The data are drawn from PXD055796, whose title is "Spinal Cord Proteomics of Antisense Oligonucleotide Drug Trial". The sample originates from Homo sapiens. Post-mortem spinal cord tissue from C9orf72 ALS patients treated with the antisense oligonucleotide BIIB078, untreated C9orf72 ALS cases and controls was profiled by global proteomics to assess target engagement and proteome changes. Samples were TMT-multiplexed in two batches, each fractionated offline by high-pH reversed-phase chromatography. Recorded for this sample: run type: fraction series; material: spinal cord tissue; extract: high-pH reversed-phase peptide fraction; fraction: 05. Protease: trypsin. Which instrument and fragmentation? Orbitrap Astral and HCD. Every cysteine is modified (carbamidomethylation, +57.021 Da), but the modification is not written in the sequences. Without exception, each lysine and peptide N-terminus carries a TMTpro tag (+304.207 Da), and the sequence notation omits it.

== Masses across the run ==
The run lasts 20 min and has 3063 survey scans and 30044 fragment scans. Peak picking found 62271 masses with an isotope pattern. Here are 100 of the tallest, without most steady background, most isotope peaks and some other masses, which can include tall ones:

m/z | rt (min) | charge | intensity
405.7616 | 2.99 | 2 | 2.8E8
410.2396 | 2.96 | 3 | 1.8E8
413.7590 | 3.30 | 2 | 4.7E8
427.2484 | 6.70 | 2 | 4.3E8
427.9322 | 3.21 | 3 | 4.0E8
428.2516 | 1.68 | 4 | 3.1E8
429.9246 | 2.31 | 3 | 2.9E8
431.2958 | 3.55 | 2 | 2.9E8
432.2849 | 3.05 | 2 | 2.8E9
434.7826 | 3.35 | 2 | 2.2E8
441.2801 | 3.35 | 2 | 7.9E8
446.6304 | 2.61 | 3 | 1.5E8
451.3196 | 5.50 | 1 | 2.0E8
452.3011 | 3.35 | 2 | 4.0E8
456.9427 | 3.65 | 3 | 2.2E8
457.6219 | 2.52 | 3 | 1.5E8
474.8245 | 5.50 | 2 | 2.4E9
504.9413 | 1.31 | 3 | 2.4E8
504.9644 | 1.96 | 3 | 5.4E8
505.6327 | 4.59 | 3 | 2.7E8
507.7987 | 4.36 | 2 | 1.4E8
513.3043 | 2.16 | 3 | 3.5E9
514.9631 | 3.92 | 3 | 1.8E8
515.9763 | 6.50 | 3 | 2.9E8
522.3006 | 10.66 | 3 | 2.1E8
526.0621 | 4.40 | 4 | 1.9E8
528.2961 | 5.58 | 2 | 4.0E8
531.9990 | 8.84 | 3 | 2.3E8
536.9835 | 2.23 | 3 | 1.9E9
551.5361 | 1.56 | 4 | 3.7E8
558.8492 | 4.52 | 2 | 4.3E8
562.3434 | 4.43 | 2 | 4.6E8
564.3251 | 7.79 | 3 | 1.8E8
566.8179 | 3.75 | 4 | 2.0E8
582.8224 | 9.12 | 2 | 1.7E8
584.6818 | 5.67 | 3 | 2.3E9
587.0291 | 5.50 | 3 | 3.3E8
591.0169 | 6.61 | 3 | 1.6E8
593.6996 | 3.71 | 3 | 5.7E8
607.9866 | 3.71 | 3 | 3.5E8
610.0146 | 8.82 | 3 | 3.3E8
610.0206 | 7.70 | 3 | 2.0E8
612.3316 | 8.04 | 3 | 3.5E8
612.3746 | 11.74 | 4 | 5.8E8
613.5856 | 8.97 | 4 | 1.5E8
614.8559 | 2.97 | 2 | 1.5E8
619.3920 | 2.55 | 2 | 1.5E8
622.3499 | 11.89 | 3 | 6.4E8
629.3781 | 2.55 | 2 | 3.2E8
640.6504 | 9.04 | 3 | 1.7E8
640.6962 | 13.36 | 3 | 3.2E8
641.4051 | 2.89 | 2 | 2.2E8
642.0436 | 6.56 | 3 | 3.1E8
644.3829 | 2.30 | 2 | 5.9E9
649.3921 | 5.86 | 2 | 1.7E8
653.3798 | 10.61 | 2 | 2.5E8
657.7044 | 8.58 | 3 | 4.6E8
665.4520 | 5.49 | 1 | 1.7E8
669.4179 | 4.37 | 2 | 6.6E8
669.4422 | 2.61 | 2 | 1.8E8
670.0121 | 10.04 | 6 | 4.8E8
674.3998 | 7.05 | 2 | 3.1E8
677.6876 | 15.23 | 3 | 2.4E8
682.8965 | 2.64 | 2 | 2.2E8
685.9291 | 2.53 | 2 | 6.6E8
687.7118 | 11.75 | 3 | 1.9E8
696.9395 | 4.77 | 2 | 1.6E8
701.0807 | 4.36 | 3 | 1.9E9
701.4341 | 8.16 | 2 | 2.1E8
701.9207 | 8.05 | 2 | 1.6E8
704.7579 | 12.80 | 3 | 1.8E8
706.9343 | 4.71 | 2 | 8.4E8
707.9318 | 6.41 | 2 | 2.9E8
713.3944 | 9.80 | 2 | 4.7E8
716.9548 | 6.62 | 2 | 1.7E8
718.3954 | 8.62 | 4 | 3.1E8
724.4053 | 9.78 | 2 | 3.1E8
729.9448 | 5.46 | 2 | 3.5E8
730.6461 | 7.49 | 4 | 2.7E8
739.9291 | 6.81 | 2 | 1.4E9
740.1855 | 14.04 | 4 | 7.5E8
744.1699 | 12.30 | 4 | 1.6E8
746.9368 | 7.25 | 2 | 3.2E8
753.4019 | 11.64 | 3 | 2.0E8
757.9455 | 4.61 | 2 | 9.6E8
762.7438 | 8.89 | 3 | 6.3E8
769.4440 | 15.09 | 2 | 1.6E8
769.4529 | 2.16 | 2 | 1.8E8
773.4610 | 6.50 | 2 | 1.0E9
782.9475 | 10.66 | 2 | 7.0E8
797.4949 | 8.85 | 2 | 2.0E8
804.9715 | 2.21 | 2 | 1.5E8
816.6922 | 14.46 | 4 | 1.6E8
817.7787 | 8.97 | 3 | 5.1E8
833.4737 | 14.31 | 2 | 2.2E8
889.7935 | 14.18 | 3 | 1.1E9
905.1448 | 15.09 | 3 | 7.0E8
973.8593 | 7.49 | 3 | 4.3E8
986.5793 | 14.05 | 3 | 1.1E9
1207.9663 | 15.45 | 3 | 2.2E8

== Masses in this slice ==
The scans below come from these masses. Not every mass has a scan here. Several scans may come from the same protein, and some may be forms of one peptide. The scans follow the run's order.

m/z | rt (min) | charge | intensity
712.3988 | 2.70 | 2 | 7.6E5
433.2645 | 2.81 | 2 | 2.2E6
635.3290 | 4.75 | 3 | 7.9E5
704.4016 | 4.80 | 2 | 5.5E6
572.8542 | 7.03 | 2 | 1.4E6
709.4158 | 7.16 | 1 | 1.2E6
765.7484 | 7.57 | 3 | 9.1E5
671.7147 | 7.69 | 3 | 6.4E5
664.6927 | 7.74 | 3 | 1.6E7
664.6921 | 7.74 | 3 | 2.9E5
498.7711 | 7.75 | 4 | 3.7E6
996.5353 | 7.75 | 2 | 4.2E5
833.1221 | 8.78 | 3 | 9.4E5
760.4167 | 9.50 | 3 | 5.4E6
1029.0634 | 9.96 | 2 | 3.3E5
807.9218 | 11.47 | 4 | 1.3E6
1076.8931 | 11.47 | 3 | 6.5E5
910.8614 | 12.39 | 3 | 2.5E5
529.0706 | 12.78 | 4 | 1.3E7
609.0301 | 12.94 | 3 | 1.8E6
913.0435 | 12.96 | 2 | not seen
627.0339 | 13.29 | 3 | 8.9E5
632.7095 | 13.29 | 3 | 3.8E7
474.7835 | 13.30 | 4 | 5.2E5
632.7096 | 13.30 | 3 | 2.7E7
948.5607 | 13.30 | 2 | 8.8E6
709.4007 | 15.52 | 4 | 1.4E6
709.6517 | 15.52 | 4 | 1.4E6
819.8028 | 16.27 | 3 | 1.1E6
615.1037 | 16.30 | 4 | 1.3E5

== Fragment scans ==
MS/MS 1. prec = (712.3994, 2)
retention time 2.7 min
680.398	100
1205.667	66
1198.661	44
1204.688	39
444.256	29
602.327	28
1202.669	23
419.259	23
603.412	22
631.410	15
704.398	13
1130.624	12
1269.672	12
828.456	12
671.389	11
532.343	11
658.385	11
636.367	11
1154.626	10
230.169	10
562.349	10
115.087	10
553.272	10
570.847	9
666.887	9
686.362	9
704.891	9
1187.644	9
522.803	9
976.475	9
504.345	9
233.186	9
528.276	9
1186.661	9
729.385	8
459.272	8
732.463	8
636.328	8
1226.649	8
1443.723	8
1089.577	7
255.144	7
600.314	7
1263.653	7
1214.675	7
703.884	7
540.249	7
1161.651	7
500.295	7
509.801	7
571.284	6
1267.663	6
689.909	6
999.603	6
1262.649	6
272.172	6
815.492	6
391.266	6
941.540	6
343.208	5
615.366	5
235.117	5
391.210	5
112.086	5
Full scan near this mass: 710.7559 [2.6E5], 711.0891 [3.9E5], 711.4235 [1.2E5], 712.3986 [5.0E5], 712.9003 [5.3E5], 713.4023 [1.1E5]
Fragment annotation: y2 272.172 | y3 343.208 | y4 444.256 | b1 419.259 | b2 532.343 | b3 631.410 | b4 732.463 | y2-NH3 255.144 | y5-NH3 528.276 | y8-CH4SO 828.456 | y9-CH4SO 941.540 | b5-CH4SO 815.492 | a1 391.266 | a2 504.345 | a3 603.412 | prec-CH4SO(2+) 680.398 | prec-NH3(2+) 703.884 | immonium R-NH3 112.086
Best match: NLVTM(ox)TTAPR
Probability correct: 99%

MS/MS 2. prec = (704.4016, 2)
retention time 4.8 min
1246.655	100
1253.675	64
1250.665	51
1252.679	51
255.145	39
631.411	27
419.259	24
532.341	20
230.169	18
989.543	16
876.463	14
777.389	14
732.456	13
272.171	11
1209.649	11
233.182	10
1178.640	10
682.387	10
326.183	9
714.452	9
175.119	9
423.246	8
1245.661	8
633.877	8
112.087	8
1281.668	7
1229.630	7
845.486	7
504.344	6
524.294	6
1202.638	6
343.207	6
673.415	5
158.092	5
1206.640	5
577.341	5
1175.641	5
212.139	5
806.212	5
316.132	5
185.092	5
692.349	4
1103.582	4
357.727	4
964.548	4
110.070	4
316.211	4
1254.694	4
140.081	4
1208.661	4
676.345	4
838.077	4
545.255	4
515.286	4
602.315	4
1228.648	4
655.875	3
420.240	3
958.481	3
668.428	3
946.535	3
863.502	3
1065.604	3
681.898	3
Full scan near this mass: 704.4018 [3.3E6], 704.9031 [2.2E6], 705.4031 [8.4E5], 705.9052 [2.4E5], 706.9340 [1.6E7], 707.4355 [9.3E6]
Against scan 1, the neutral mass is about 16.00 Da lighter. The peaks in common include that scan's b1, b2, b3, b4, y2 and y3.
Fragment annotation: y1 175.119 | y2 272.171 | y3 343.207 | y6 676.345 | y7 777.389 | y8 876.463 | y9 989.543 | b1 419.259 | b2 532.341 | b3 631.411 | b4 732.456 | b5 863.502 | b6 964.548 | b7 1065.604 | y1-NH3 158.092 | y2-NH3 255.145 | y3-NH3 326.183 | b4-H2O 714.452 | b5-H2O 845.486 | b6-H2O 946.535 | a2 504.344 | immonium R-NH3 112.087
Best match: NLVTMTTAPR
Probability correct: 99%

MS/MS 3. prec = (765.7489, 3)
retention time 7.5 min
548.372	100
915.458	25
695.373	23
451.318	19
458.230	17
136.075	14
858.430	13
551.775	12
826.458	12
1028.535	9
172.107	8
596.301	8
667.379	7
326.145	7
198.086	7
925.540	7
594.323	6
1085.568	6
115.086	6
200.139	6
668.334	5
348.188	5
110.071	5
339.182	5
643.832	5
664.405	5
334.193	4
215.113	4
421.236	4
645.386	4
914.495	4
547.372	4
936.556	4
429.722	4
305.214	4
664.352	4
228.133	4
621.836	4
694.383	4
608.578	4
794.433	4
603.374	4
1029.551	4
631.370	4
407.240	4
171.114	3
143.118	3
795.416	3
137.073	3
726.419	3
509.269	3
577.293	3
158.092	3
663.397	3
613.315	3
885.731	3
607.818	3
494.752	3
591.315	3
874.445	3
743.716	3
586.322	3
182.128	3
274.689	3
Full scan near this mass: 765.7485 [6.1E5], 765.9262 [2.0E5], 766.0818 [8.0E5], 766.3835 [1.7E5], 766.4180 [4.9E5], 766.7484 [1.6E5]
Fragment annotation: y1 451.318 | y2 548.372 | y2(2+) 274.689 | y3 663.397 | y4 826.458 | b2 509.269 | b3 596.301 | b4 695.373 | b5 858.430 | b6 915.458 | b7 1028.535 | b8 1085.568 | y3-H2O 645.386 | b4-CH4SO 631.370 | b5-CH4SO 794.433 | b9-NH3(2+) 613.315 | internal-QV-CO 200.139 | internal-GR(cit) 215.113 | internal-QV 228.133 | immonium Y 136.075 | intact tag 305.214
Best match: GM(ox)SVYGLGR(cit)QVYDPK
Probability correct: 90%

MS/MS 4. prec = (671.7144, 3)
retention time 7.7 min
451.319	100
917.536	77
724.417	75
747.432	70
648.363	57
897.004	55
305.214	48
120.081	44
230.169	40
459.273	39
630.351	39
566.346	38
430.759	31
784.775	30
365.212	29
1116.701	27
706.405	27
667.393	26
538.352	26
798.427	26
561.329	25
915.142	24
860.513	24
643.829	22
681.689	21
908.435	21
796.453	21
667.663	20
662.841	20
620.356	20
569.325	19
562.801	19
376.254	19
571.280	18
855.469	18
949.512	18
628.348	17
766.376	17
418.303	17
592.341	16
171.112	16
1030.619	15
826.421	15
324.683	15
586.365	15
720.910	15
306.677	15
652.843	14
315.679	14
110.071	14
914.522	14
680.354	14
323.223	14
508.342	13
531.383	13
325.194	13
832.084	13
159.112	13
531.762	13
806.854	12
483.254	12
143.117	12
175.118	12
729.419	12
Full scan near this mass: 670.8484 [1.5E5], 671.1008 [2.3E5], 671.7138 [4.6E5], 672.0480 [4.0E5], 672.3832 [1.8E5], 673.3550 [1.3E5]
Fragment annotation: y1 451.319 | y2 566.346 | y3 667.393 | y4 724.417 | b1 376.254 | b3 561.329 | b4 648.363 | b5 747.432 | b6 860.513 | b7 917.536 | b8 1030.619 | y3-H2O(2+) 325.194 | y4-H2O 706.405 | y6-H2O(2+) 483.254 | b4-H2O 630.351 | b5-H2O 729.419 | intact tag 305.214
Best match: AGQSVIGLQMGTN(deam)K
Probability correct: 99%

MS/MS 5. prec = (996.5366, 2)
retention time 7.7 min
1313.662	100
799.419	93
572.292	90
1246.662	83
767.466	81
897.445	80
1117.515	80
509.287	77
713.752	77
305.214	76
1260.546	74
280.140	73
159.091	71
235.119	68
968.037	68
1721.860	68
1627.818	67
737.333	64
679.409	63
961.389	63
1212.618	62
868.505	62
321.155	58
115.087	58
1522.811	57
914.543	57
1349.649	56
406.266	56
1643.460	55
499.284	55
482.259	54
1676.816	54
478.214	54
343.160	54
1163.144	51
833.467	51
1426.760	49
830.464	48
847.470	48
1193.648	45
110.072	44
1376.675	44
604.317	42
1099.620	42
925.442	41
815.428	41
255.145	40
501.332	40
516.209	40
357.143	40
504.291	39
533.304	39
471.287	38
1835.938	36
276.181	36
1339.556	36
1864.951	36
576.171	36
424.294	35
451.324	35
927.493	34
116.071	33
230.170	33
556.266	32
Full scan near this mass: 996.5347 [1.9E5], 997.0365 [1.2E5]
Fragment annotation: y4 572.292 | y6 799.419 | y10 1212.618 | y11 1313.662 | y12 1426.760 | b3 679.409 | b8 1193.648 | y2-NH3 321.155 | a1 424.294 | immonium H 110.072 | intact tag 305.214
Best match: FNLTGLNEQVPHYR
Probability correct: 90%

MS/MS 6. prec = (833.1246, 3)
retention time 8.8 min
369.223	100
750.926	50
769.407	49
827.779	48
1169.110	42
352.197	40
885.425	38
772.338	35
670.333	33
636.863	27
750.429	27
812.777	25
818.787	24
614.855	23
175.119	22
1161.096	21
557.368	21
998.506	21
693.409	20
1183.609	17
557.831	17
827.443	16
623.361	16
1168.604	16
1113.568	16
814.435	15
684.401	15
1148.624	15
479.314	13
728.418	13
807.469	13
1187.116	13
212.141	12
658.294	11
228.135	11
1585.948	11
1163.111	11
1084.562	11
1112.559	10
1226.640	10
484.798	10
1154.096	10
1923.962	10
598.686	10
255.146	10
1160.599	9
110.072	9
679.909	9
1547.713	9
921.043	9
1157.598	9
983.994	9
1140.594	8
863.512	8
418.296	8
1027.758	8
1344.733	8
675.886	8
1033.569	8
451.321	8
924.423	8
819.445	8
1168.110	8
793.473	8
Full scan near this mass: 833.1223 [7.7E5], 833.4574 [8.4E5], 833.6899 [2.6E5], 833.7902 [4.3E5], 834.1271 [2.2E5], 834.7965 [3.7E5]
Fragment annotation: y1 175.119 | y3 369.223 | y5 658.294 | y6 772.338 | y7 885.425 | y8 998.506 | y9 1112.559 | y17 1923.962 | b1 418.296 | b7(2+) 557.831 | b9(2+) 636.863 | b10(2+) 693.409 | b11(2+) 750.429 | b13(2+) 863.512 | y2-NH3 255.146 | y3-NH3 352.197 | b2-NH3 557.368 | b6-NH3(2+) 484.798 | b10-H2O(2+) 684.401 | prec-NH3(3+) 827.443 | internal-LN 228.135
Best match: IRPLNSEGTLNLLNCEPPR
Probability correct: 99%

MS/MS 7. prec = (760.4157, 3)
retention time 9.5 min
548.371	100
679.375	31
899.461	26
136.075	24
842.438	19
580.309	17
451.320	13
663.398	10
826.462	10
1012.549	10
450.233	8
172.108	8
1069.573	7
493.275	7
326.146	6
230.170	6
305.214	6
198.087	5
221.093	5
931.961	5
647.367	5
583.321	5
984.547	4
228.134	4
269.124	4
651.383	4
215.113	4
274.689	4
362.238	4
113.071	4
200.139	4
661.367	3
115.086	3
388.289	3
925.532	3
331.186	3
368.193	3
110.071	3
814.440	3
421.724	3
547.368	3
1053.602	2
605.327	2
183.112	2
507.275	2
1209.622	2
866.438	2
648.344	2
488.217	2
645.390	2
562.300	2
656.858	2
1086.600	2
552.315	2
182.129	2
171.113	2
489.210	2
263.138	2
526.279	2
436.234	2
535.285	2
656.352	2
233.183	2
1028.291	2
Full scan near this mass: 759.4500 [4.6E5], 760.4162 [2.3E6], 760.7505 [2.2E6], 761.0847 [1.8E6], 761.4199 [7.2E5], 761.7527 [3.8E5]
Relative to scan 3, the neutral mass is about 16.00 Da lighter. Shared peaks include that scan's y1, y2, y2(2+), y3 and y4. Moved by the same mass: that scan's b2 to 493.275, b3 to 580.309, b4 to 679.375, b5 to 842.438, b6 to 899.461.
Fragment annotation: y1 451.320 | y2 548.371 | y2(2+) 274.689 | y3 663.398 | y4 826.462 | y5 925.532 | b1 362.238 | b2 493.275 | b3 580.309 | b4 679.375 | b5 842.438 | b6 899.461 | b7 1012.549 | b8 1069.573 | b13(2+) 866.438 | y3-H2O 645.390 | b3-H2O 562.300 | b4-H2O 661.367 | a3 552.315 | a4 651.383 | a5 814.440 | a7 984.547 | internal-GL 171.113 | internal-YG 221.093 | internal-GLG 228.134 | internal-VY 263.138 | immonium Y 136.075 | intact tag 305.214
Best match: GMSVYGLGRQ(deam)VYDPK
Probability correct: 90%

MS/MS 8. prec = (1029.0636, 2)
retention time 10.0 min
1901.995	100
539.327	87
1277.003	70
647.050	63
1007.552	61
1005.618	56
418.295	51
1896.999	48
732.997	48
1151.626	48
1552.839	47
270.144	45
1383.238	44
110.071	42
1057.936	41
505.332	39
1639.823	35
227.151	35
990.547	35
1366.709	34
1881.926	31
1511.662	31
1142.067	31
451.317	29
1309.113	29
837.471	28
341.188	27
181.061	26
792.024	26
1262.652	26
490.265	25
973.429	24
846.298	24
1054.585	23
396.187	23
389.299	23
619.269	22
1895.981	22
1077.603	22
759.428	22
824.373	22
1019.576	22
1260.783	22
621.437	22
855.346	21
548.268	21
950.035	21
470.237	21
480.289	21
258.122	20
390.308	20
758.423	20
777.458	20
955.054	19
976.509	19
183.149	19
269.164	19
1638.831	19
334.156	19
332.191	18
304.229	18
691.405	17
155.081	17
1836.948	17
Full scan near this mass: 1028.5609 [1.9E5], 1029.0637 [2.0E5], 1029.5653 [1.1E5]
Fragment annotation: y5 539.327 | y16 1638.831 | b1 418.295 | b2 505.332 | b3 691.405 | b6 1019.576 | a1 390.308 | y16 isotope 1639.823
Best match: LSWSQLGGSPAEPIPGR picked at isotope +1
Probability correct: 65%

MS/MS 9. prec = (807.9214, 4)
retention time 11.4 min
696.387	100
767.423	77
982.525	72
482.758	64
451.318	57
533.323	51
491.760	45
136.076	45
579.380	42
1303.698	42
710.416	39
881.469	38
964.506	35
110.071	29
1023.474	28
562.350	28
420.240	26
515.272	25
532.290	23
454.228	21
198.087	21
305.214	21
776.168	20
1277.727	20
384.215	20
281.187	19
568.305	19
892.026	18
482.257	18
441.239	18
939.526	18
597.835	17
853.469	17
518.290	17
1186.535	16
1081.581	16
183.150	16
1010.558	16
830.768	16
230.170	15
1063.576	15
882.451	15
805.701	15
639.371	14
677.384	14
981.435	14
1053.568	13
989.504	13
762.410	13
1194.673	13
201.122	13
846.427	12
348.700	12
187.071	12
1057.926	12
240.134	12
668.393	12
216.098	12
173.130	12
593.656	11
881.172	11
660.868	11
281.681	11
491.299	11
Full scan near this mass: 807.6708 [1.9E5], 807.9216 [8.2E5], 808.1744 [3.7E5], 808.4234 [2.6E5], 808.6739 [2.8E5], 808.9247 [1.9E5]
Fragment annotation: y1 451.318 | y2 579.380 | b1 420.240 | b2 533.323 | b3 696.387 | b4 767.423 | b5 881.469 | b6 982.525 | b7 1081.581 | b8 1194.673 | y2-NH3 562.350 | y2-NH3(2+) 281.681 | b6-H2O 964.506 | b7-H2O 1063.576 | a3 668.393 | a5 853.469 | internal-TV-CO 173.130 | internal-AD 187.071 | internal-NT-H2O 198.087 | internal-TV 201.122 | internal-NT 216.098 | internal-PGIAD 454.228 | immonium Y 136.076 | intact tag 305.214
Best match: DLYANTVLSGGSTM(ox)YPGIADRM(ox)QK
Probability correct: 80%
Could also be: DLYANTVLSGGSTM(ox)YP(ox)GIADRMQK (10%)

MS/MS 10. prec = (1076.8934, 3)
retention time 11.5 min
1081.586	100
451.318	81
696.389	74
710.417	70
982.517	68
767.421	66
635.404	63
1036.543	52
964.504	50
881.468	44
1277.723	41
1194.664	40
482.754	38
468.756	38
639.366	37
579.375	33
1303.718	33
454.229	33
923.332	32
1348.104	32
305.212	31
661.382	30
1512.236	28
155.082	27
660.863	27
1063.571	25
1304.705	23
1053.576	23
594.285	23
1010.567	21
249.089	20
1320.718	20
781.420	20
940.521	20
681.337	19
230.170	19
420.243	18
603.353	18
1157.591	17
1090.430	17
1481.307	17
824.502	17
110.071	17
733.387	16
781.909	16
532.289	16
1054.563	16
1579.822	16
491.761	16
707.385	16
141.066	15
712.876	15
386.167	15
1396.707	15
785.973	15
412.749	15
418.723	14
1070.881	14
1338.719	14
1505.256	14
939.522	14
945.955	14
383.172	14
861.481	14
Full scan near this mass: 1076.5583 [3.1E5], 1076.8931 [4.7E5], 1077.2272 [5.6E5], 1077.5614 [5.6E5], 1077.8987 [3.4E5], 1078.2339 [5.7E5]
Fragment annotation: y1 451.318 | y2 579.375 | y14(2+) 945.955 | b1 420.243 | b3 696.389 | b4 767.421 | b5 881.468 | b6 982.517 | b7 1081.586 | b8 1194.664 | b10 1338.719 | y23-NH3(2+) 1396.707 | b6-H2O 964.504 | b7-H2O 1063.571 | b10-H2O 1320.718 | prec-H2O(3+) 1070.881 | internal-PGIAD 454.229 | intact tag 305.212
Best match: DLYANTVLSGGSTM(ox)YPGIADRM(ox)QK
Probability correct: 80%
Could also be: DLYANTVLSGGSTM(ox)YP(ox)GIADRMQK (10%)

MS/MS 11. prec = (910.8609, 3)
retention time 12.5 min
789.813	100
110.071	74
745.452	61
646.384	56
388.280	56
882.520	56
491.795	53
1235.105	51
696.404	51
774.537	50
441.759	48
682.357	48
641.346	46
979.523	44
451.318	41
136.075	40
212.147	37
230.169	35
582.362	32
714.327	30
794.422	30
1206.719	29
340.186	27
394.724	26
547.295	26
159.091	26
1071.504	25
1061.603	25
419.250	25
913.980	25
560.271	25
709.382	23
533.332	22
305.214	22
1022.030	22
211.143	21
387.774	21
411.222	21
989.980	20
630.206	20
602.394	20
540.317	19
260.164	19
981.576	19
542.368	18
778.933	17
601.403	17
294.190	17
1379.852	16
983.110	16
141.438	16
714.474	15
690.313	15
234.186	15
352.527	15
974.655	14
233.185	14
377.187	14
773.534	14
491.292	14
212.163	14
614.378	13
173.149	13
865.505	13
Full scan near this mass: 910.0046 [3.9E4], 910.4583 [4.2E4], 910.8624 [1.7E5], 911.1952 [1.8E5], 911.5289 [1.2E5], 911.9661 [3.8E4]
Fragment annotation: y1 451.318 | y4 774.537 | y4(2+) 387.774 | y6 974.655 | b3 646.384 | b4 745.452 | b5 882.520 | b5(2+) 441.759 | b6 981.576 | b6(2+) 491.292 | b10(2+) 696.404 | b7-NH3 1061.603 | internal-PLE 340.186 | internal-PLEA 411.222 | immonium H 110.071 | immonium Y 136.075 | intact tag 305.214
Best match: NQVVHVPLEAYDSSLPLIK
Probability correct: 99%

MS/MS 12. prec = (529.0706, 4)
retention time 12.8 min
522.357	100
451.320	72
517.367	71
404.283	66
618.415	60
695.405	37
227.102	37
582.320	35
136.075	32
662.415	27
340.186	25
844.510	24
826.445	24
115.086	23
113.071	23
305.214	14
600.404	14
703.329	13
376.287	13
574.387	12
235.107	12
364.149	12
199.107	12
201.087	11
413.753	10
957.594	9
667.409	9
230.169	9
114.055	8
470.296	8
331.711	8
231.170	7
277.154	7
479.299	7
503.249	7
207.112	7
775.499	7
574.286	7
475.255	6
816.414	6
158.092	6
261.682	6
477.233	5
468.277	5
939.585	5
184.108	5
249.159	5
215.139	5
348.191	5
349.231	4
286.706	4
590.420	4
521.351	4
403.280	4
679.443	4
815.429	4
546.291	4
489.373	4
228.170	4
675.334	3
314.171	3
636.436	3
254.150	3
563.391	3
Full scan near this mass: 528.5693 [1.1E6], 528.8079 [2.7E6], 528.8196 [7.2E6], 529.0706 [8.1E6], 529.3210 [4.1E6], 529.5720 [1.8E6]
Fragment annotation: y1 451.320 | y2 522.357 | y2(2+) 261.682 | b1 404.283 | b2 517.367 | b3 618.415 | b5 844.510 | b6 957.594 | b3-H2O 600.404 | b6-H2O 939.585 | a1 376.287 | a2 489.373 | a3 590.420 | internal-TP 199.107 | internal-AE 201.087 | internal-YA-CO 207.112 | internal-LT 215.139 | internal-PE 227.102 | internal-YA 235.107 | internal-LY-CO 249.159 | internal-LY 277.154 | internal-AEL 314.171 | internal-PEL 340.186 | internal-LYA 348.191 | internal-YAE 364.149 | internal-ELYA 477.233 | internal-PELY 503.249 | internal-PELYA 574.286 | internal-PELYAE 703.329 | immonium Y 136.075 | intact tag 305.214
Best match: VLTPELYAELRAK picked at isotope +2
Probability correct: 90%

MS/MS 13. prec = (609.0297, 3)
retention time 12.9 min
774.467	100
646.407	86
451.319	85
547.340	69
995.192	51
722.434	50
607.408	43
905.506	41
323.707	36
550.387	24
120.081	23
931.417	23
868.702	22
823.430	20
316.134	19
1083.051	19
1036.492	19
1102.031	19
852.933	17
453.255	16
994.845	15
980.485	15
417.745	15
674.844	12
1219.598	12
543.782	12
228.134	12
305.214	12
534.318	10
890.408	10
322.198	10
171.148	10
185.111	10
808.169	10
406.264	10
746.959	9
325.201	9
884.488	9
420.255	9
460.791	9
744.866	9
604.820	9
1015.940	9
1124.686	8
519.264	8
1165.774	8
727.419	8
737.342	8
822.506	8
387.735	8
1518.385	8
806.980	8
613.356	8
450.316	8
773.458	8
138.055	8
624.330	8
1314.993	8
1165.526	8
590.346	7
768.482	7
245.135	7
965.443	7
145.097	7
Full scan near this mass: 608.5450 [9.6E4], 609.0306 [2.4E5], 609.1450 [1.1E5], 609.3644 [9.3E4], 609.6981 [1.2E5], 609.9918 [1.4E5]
Fragment annotation: y1 451.319 | y2 550.387 | y3 607.408 | y4 722.434 | y6(2+) 460.791 | b2 547.340 | b3 646.407 | b4 774.467 | b5 905.506 | a1 406.264 | internal-VQ 228.134 | intact tag 305.214
Best match: ELVQMVVDGVK
Probability correct: 99%

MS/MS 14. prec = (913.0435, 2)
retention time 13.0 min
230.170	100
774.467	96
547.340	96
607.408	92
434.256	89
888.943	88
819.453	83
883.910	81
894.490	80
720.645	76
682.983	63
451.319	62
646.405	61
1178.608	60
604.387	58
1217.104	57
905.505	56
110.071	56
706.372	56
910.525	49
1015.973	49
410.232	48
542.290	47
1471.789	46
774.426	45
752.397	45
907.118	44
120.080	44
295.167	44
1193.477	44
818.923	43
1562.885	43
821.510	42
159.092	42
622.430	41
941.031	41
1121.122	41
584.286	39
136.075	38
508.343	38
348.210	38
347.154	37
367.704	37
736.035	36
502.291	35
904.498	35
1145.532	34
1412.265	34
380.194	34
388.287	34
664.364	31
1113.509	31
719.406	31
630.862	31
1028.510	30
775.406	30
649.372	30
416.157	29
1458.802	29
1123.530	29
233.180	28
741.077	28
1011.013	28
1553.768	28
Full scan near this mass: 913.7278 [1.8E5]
Same neutral mass as scan 13, in a different charge state and at about the same time. Recurring here: scan 13's b2, b3, b4, b5, y1 and y3.
Fragment annotation: y1 451.319 | y3 607.408 | y5 821.510 | b1 434.256 | b2 547.340 | b3 646.405 | b4 774.467 | b5 905.505 | y9-H2O(2+) 630.862
Best match: ELVQMVVDGVK
Probability correct: 99%

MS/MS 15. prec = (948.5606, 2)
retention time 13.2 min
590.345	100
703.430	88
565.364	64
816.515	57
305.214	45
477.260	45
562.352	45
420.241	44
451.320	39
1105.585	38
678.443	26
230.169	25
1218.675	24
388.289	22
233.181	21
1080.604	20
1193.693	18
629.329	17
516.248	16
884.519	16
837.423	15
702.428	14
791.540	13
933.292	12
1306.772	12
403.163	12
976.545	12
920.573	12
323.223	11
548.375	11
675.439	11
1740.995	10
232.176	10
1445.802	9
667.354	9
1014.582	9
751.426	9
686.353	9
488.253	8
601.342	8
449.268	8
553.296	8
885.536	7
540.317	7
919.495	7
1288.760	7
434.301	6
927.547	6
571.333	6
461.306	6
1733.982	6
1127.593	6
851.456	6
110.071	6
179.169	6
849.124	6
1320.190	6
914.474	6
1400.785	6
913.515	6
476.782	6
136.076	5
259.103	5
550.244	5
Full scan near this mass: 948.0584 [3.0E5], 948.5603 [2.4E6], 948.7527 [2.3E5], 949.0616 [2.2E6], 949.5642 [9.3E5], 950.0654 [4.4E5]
Fragment annotation: y1 451.320 | y2 565.364 | y3 678.443 | y5 920.573 | y6 1080.604 | y7 1193.693 | y8 1306.772 | b1 420.241 | b2 477.260 | b3 590.345 | b4 703.430 | b5 816.515 | b6 976.545 | b7 1105.585 | b8 1218.675 | b10 1445.802 | y8-H2O 1288.760 | a2 449.268 | a3 562.352 | a4 675.439 | internal-LCE 403.163 | internal-ILCE 516.248 | intact tag 305.214
Best match: DGIILCELINK
Probability correct: 99%

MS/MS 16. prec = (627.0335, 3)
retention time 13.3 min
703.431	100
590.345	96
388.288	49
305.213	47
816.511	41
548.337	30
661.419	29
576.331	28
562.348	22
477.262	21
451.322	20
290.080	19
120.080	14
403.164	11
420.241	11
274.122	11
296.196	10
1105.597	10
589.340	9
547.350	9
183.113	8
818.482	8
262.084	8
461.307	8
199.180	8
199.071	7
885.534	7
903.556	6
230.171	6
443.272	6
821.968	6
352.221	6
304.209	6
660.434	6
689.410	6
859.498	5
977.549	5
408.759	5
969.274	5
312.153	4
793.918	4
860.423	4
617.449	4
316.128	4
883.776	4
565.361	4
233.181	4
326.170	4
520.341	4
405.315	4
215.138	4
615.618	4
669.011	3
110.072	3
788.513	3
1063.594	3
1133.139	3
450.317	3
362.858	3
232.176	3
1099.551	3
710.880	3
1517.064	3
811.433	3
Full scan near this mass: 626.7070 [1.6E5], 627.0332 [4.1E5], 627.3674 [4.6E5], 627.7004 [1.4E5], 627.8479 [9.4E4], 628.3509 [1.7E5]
Against scan 15, this peptide measures about 17.03 Da lighter. Recurring here: that scan's b1, b2, b3, b4, b5, b7 and y1. Shifted by that mass: that scan's y2 to 548.337, y3 to 661.419, y5 to 903.556, y6 to 1063.594.
Fragment annotation: y1 451.322 | y2 548.337 | y3 661.419 | y5 903.556 | y6 1063.594 | b1 420.241 | b2 477.262 | b3 590.345 | b4 703.431 | b5 816.511 | b7 1105.597 | y5-H2O 885.534 | y5-H2O(2+) 443.272 | a3 562.348 | internal-CE-CO 262.084 | internal-LC 274.122 | internal-CE 290.080 | internal-LCE 403.164 | intact tag 305.213
Best match: DGIILCELIN(-nh3)K
Probability correct: 70%

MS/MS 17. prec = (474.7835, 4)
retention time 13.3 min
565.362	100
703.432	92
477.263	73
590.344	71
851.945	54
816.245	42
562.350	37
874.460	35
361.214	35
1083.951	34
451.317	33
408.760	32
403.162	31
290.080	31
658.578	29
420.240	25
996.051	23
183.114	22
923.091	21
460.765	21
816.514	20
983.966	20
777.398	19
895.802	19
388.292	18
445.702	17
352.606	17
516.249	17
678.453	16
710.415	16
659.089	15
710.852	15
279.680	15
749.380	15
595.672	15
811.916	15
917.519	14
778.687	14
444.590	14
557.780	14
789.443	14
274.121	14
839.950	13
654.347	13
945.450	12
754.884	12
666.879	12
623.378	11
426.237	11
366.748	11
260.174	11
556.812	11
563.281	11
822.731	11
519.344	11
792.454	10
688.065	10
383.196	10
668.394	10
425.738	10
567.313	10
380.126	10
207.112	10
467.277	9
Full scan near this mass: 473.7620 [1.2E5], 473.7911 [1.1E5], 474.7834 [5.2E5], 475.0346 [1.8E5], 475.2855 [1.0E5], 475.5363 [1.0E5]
The same neutral mass as scan 15, in a different charge state and at about the same time. Shared peaks include that scan's b1, b2, b3, b4, b5, y1, y2 and y3.
Fragment annotation: y1 451.317 | y2 565.362 | y3 678.453 | b1 420.240 | b2 477.263 | b3 590.344 | b4 703.432 | b5 816.514 | a3 562.350 | internal-LCE 403.162 | internal-ILCE 516.249
Best match: DGIILCELINK
Probability correct: 99%

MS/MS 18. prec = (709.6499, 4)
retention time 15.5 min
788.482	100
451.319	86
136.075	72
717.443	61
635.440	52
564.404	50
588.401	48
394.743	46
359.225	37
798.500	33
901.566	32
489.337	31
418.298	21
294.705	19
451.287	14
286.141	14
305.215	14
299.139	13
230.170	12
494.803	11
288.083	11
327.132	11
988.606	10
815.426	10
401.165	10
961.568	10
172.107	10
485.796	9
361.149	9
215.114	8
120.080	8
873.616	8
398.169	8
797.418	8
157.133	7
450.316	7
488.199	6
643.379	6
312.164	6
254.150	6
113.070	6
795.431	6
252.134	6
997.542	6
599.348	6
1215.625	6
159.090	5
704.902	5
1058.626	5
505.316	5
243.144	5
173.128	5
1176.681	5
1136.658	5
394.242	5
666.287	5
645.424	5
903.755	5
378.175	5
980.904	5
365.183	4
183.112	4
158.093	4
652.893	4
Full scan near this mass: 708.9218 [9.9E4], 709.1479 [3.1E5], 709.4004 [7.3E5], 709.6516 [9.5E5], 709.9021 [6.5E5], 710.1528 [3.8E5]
Fragment annotation: y1 451.319 | y2 564.404 | y3 635.440 | y4 798.500 | y5 961.568 | b1 418.298 | b2 489.337 | b3 588.401 | b4 717.443 | b5 788.482 | b6 901.566 | b7 988.606 | prec-NH3(4+) 704.902 | internal-LDG 286.141 | internal-DGD 288.083 | internal-YY-CO 299.139 | internal-YY 327.132 | internal-YYA 398.169 | internal-LDGD 401.165 | immonium Y 136.075 | intact tag 305.215
Best match: LAVEALSSLDGDLAGRYYALK picked at isotope +2
Probability correct: 90%

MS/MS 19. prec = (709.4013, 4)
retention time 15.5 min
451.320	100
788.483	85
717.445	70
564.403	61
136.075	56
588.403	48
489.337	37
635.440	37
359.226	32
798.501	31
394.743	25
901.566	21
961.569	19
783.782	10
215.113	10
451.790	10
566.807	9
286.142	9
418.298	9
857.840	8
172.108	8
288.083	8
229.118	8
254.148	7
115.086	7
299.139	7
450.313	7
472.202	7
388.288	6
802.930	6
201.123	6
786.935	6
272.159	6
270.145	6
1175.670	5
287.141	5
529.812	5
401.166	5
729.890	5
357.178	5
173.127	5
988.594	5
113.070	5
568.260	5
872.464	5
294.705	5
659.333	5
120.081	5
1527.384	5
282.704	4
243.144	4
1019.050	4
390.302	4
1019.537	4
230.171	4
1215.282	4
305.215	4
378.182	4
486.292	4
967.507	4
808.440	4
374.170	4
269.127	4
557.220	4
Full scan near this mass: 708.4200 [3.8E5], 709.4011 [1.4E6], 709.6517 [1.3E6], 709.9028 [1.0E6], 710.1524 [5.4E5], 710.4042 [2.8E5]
Fragment annotation: y1 451.320 | y2 564.403 | y2(2+) 282.704 | y3 635.440 | y4 798.501 | y5 961.569 | y7 1175.670 | y15(2+) 967.507 | b1 418.298 | b2 489.337 | b3 588.403 | b4 717.445 | b5 788.483 | b6 901.566 | b7 988.594 | b17(2+) 1019.050 | a1 390.302 | internal-LS-CO 173.127 | internal-LS 201.123 | internal-GR(cit) 215.113 | internal-VE 229.118 | internal-ALS-H2O 254.148 | internal-ALS 272.159 | internal-LDG 286.142 | internal-DGD 288.083 | internal-GDLA 357.178 | internal-LDGD 401.166 | immonium Y 136.075 | intact tag 305.215
Best match: LAVEALSSLDGDLAGR(cit)YYALK
Probability correct: 90%

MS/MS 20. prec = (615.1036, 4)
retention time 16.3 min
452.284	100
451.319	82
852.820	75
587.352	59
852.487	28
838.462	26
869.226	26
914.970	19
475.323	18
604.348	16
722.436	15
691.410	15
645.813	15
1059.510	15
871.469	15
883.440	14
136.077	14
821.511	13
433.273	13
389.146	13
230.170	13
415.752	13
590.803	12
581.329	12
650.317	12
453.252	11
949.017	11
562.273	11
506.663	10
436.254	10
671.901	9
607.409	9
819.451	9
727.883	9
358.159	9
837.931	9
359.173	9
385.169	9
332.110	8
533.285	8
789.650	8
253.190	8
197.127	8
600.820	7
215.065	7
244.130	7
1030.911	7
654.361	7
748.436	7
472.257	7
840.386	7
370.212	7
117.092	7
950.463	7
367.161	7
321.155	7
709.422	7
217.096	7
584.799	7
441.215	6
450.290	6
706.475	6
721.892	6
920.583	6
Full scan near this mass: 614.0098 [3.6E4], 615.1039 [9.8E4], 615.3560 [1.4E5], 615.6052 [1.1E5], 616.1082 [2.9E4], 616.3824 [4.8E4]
Relative to scan 14, this peptide measures about 632.31 Da heavier. The peaks in common include that scan's y1, y3 and y5.
Fragment annotation: y1 451.319 | y3 607.409 | y4 722.436 | y5 821.511 | y6 920.583 | b2 475.323 | b4 709.422 | b5 838.462 | y6-NH3(2+) 452.284 | y8-H2O(2+) 581.329 | b4-H2O 691.410 | internal-EVE 358.159 | internal-VQM 359.173 | internal-LVQM 472.257
Best match: LGFSEVELVQMVVDGVK
Probability correct: 99%

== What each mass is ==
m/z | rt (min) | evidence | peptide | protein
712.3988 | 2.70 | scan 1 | NLVTM(ox)TTAPR | AOC3
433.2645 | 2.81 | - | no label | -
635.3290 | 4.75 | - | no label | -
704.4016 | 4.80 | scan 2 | NLVTMTTAPR | AOC3
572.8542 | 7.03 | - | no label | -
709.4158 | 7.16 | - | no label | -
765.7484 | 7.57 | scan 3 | GM(ox)SVYGLGR(cit)QVYDPK | CNN3
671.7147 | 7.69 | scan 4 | AGQSVIGLQMGTN(deam)K | CNN3
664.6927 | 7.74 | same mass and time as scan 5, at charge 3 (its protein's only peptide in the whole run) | FNLTGLNEQVPHYR | CSNK2B (rests on one peptide)
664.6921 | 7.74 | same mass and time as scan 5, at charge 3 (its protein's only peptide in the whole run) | FNLTGLNEQVPHYR | CSNK2B (rests on one peptide)
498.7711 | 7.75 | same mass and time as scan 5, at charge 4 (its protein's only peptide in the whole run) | FNLTGLNEQVPHYR | CSNK2B (rests on one peptide)
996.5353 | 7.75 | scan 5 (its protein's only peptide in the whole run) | FNLTGLNEQVPHYR | CSNK2B (rests on one peptide)
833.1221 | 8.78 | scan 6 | IRPLNSEGTLNLLNCEPPR | CDC42BPB
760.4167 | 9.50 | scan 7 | GMSVYGLGRQ(deam)VYDPK | CNN3
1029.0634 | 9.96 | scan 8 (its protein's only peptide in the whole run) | LSWSQLGGSPAEPIPGR picked at isotope +1 (uncertain) | BCAM, if the peptide is right (rests on one peptide)
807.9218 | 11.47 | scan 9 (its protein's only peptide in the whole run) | DLYANTVLSGGSTM(ox)YPGIADRM(ox)QK (site uncertain) | ACTBL2 (rests on one peptide)
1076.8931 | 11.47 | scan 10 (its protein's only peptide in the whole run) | DLYANTVLSGGSTM(ox)YPGIADRM(ox)QK (site uncertain) | ACTBL2 (rests on one peptide)
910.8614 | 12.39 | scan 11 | NQVVHVPLEAYDSSLPLIK | CDC42BPB
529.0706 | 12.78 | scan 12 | VLTPELYAELRAK picked at isotope +2 | CKB
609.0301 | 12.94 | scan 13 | ELVQMVVDGVK | CKB
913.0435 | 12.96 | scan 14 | ELVQMVVDGVK | CKB
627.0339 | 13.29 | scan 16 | DGIILCELIN(-nh3)K (uncertain) | CNN3, if the peptide is right
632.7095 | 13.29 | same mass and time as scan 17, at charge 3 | DGIILCELINK | CNN3
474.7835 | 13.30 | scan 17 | DGIILCELINK | CNN3
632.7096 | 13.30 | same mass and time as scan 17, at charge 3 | DGIILCELINK | CNN3
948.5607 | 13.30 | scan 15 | DGIILCELINK | CNN3
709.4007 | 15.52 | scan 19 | LAVEALSSLDGDLAGR(cit)YYALK | CKB
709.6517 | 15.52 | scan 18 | LAVEALSSLDGDLAGRYYALK picked at isotope +2 | CKB
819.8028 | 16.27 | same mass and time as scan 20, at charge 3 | LGFSEVELVQMVVDGVK | CKB
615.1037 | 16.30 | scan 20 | LGFSEVELVQMVVDGVK | CKB

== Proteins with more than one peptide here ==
- Scans 3, 4, 7, 15 and 17: 3 peptides of Calponin-3 (CNN3, Q15417). These scans cover residues 54-64, 159-172 and 257-271 of its 329 residues. Scan 16 may belong here too.
- Scans 6 and 11: 2 peptides of Serine/threonine-protein kinase MRCK beta (CDC42BPB, Q9Y5S2). These scans cover residues 1223-1241 and 1503-1521 of its 1711 residues.
- Scans 12, 13, 14, 18, 19 and 20: 4 peptides of Creatine kinase B-type (CKB, P12277). These scans cover residues 33-45, 157-177 and 342-358 of its 381 residues.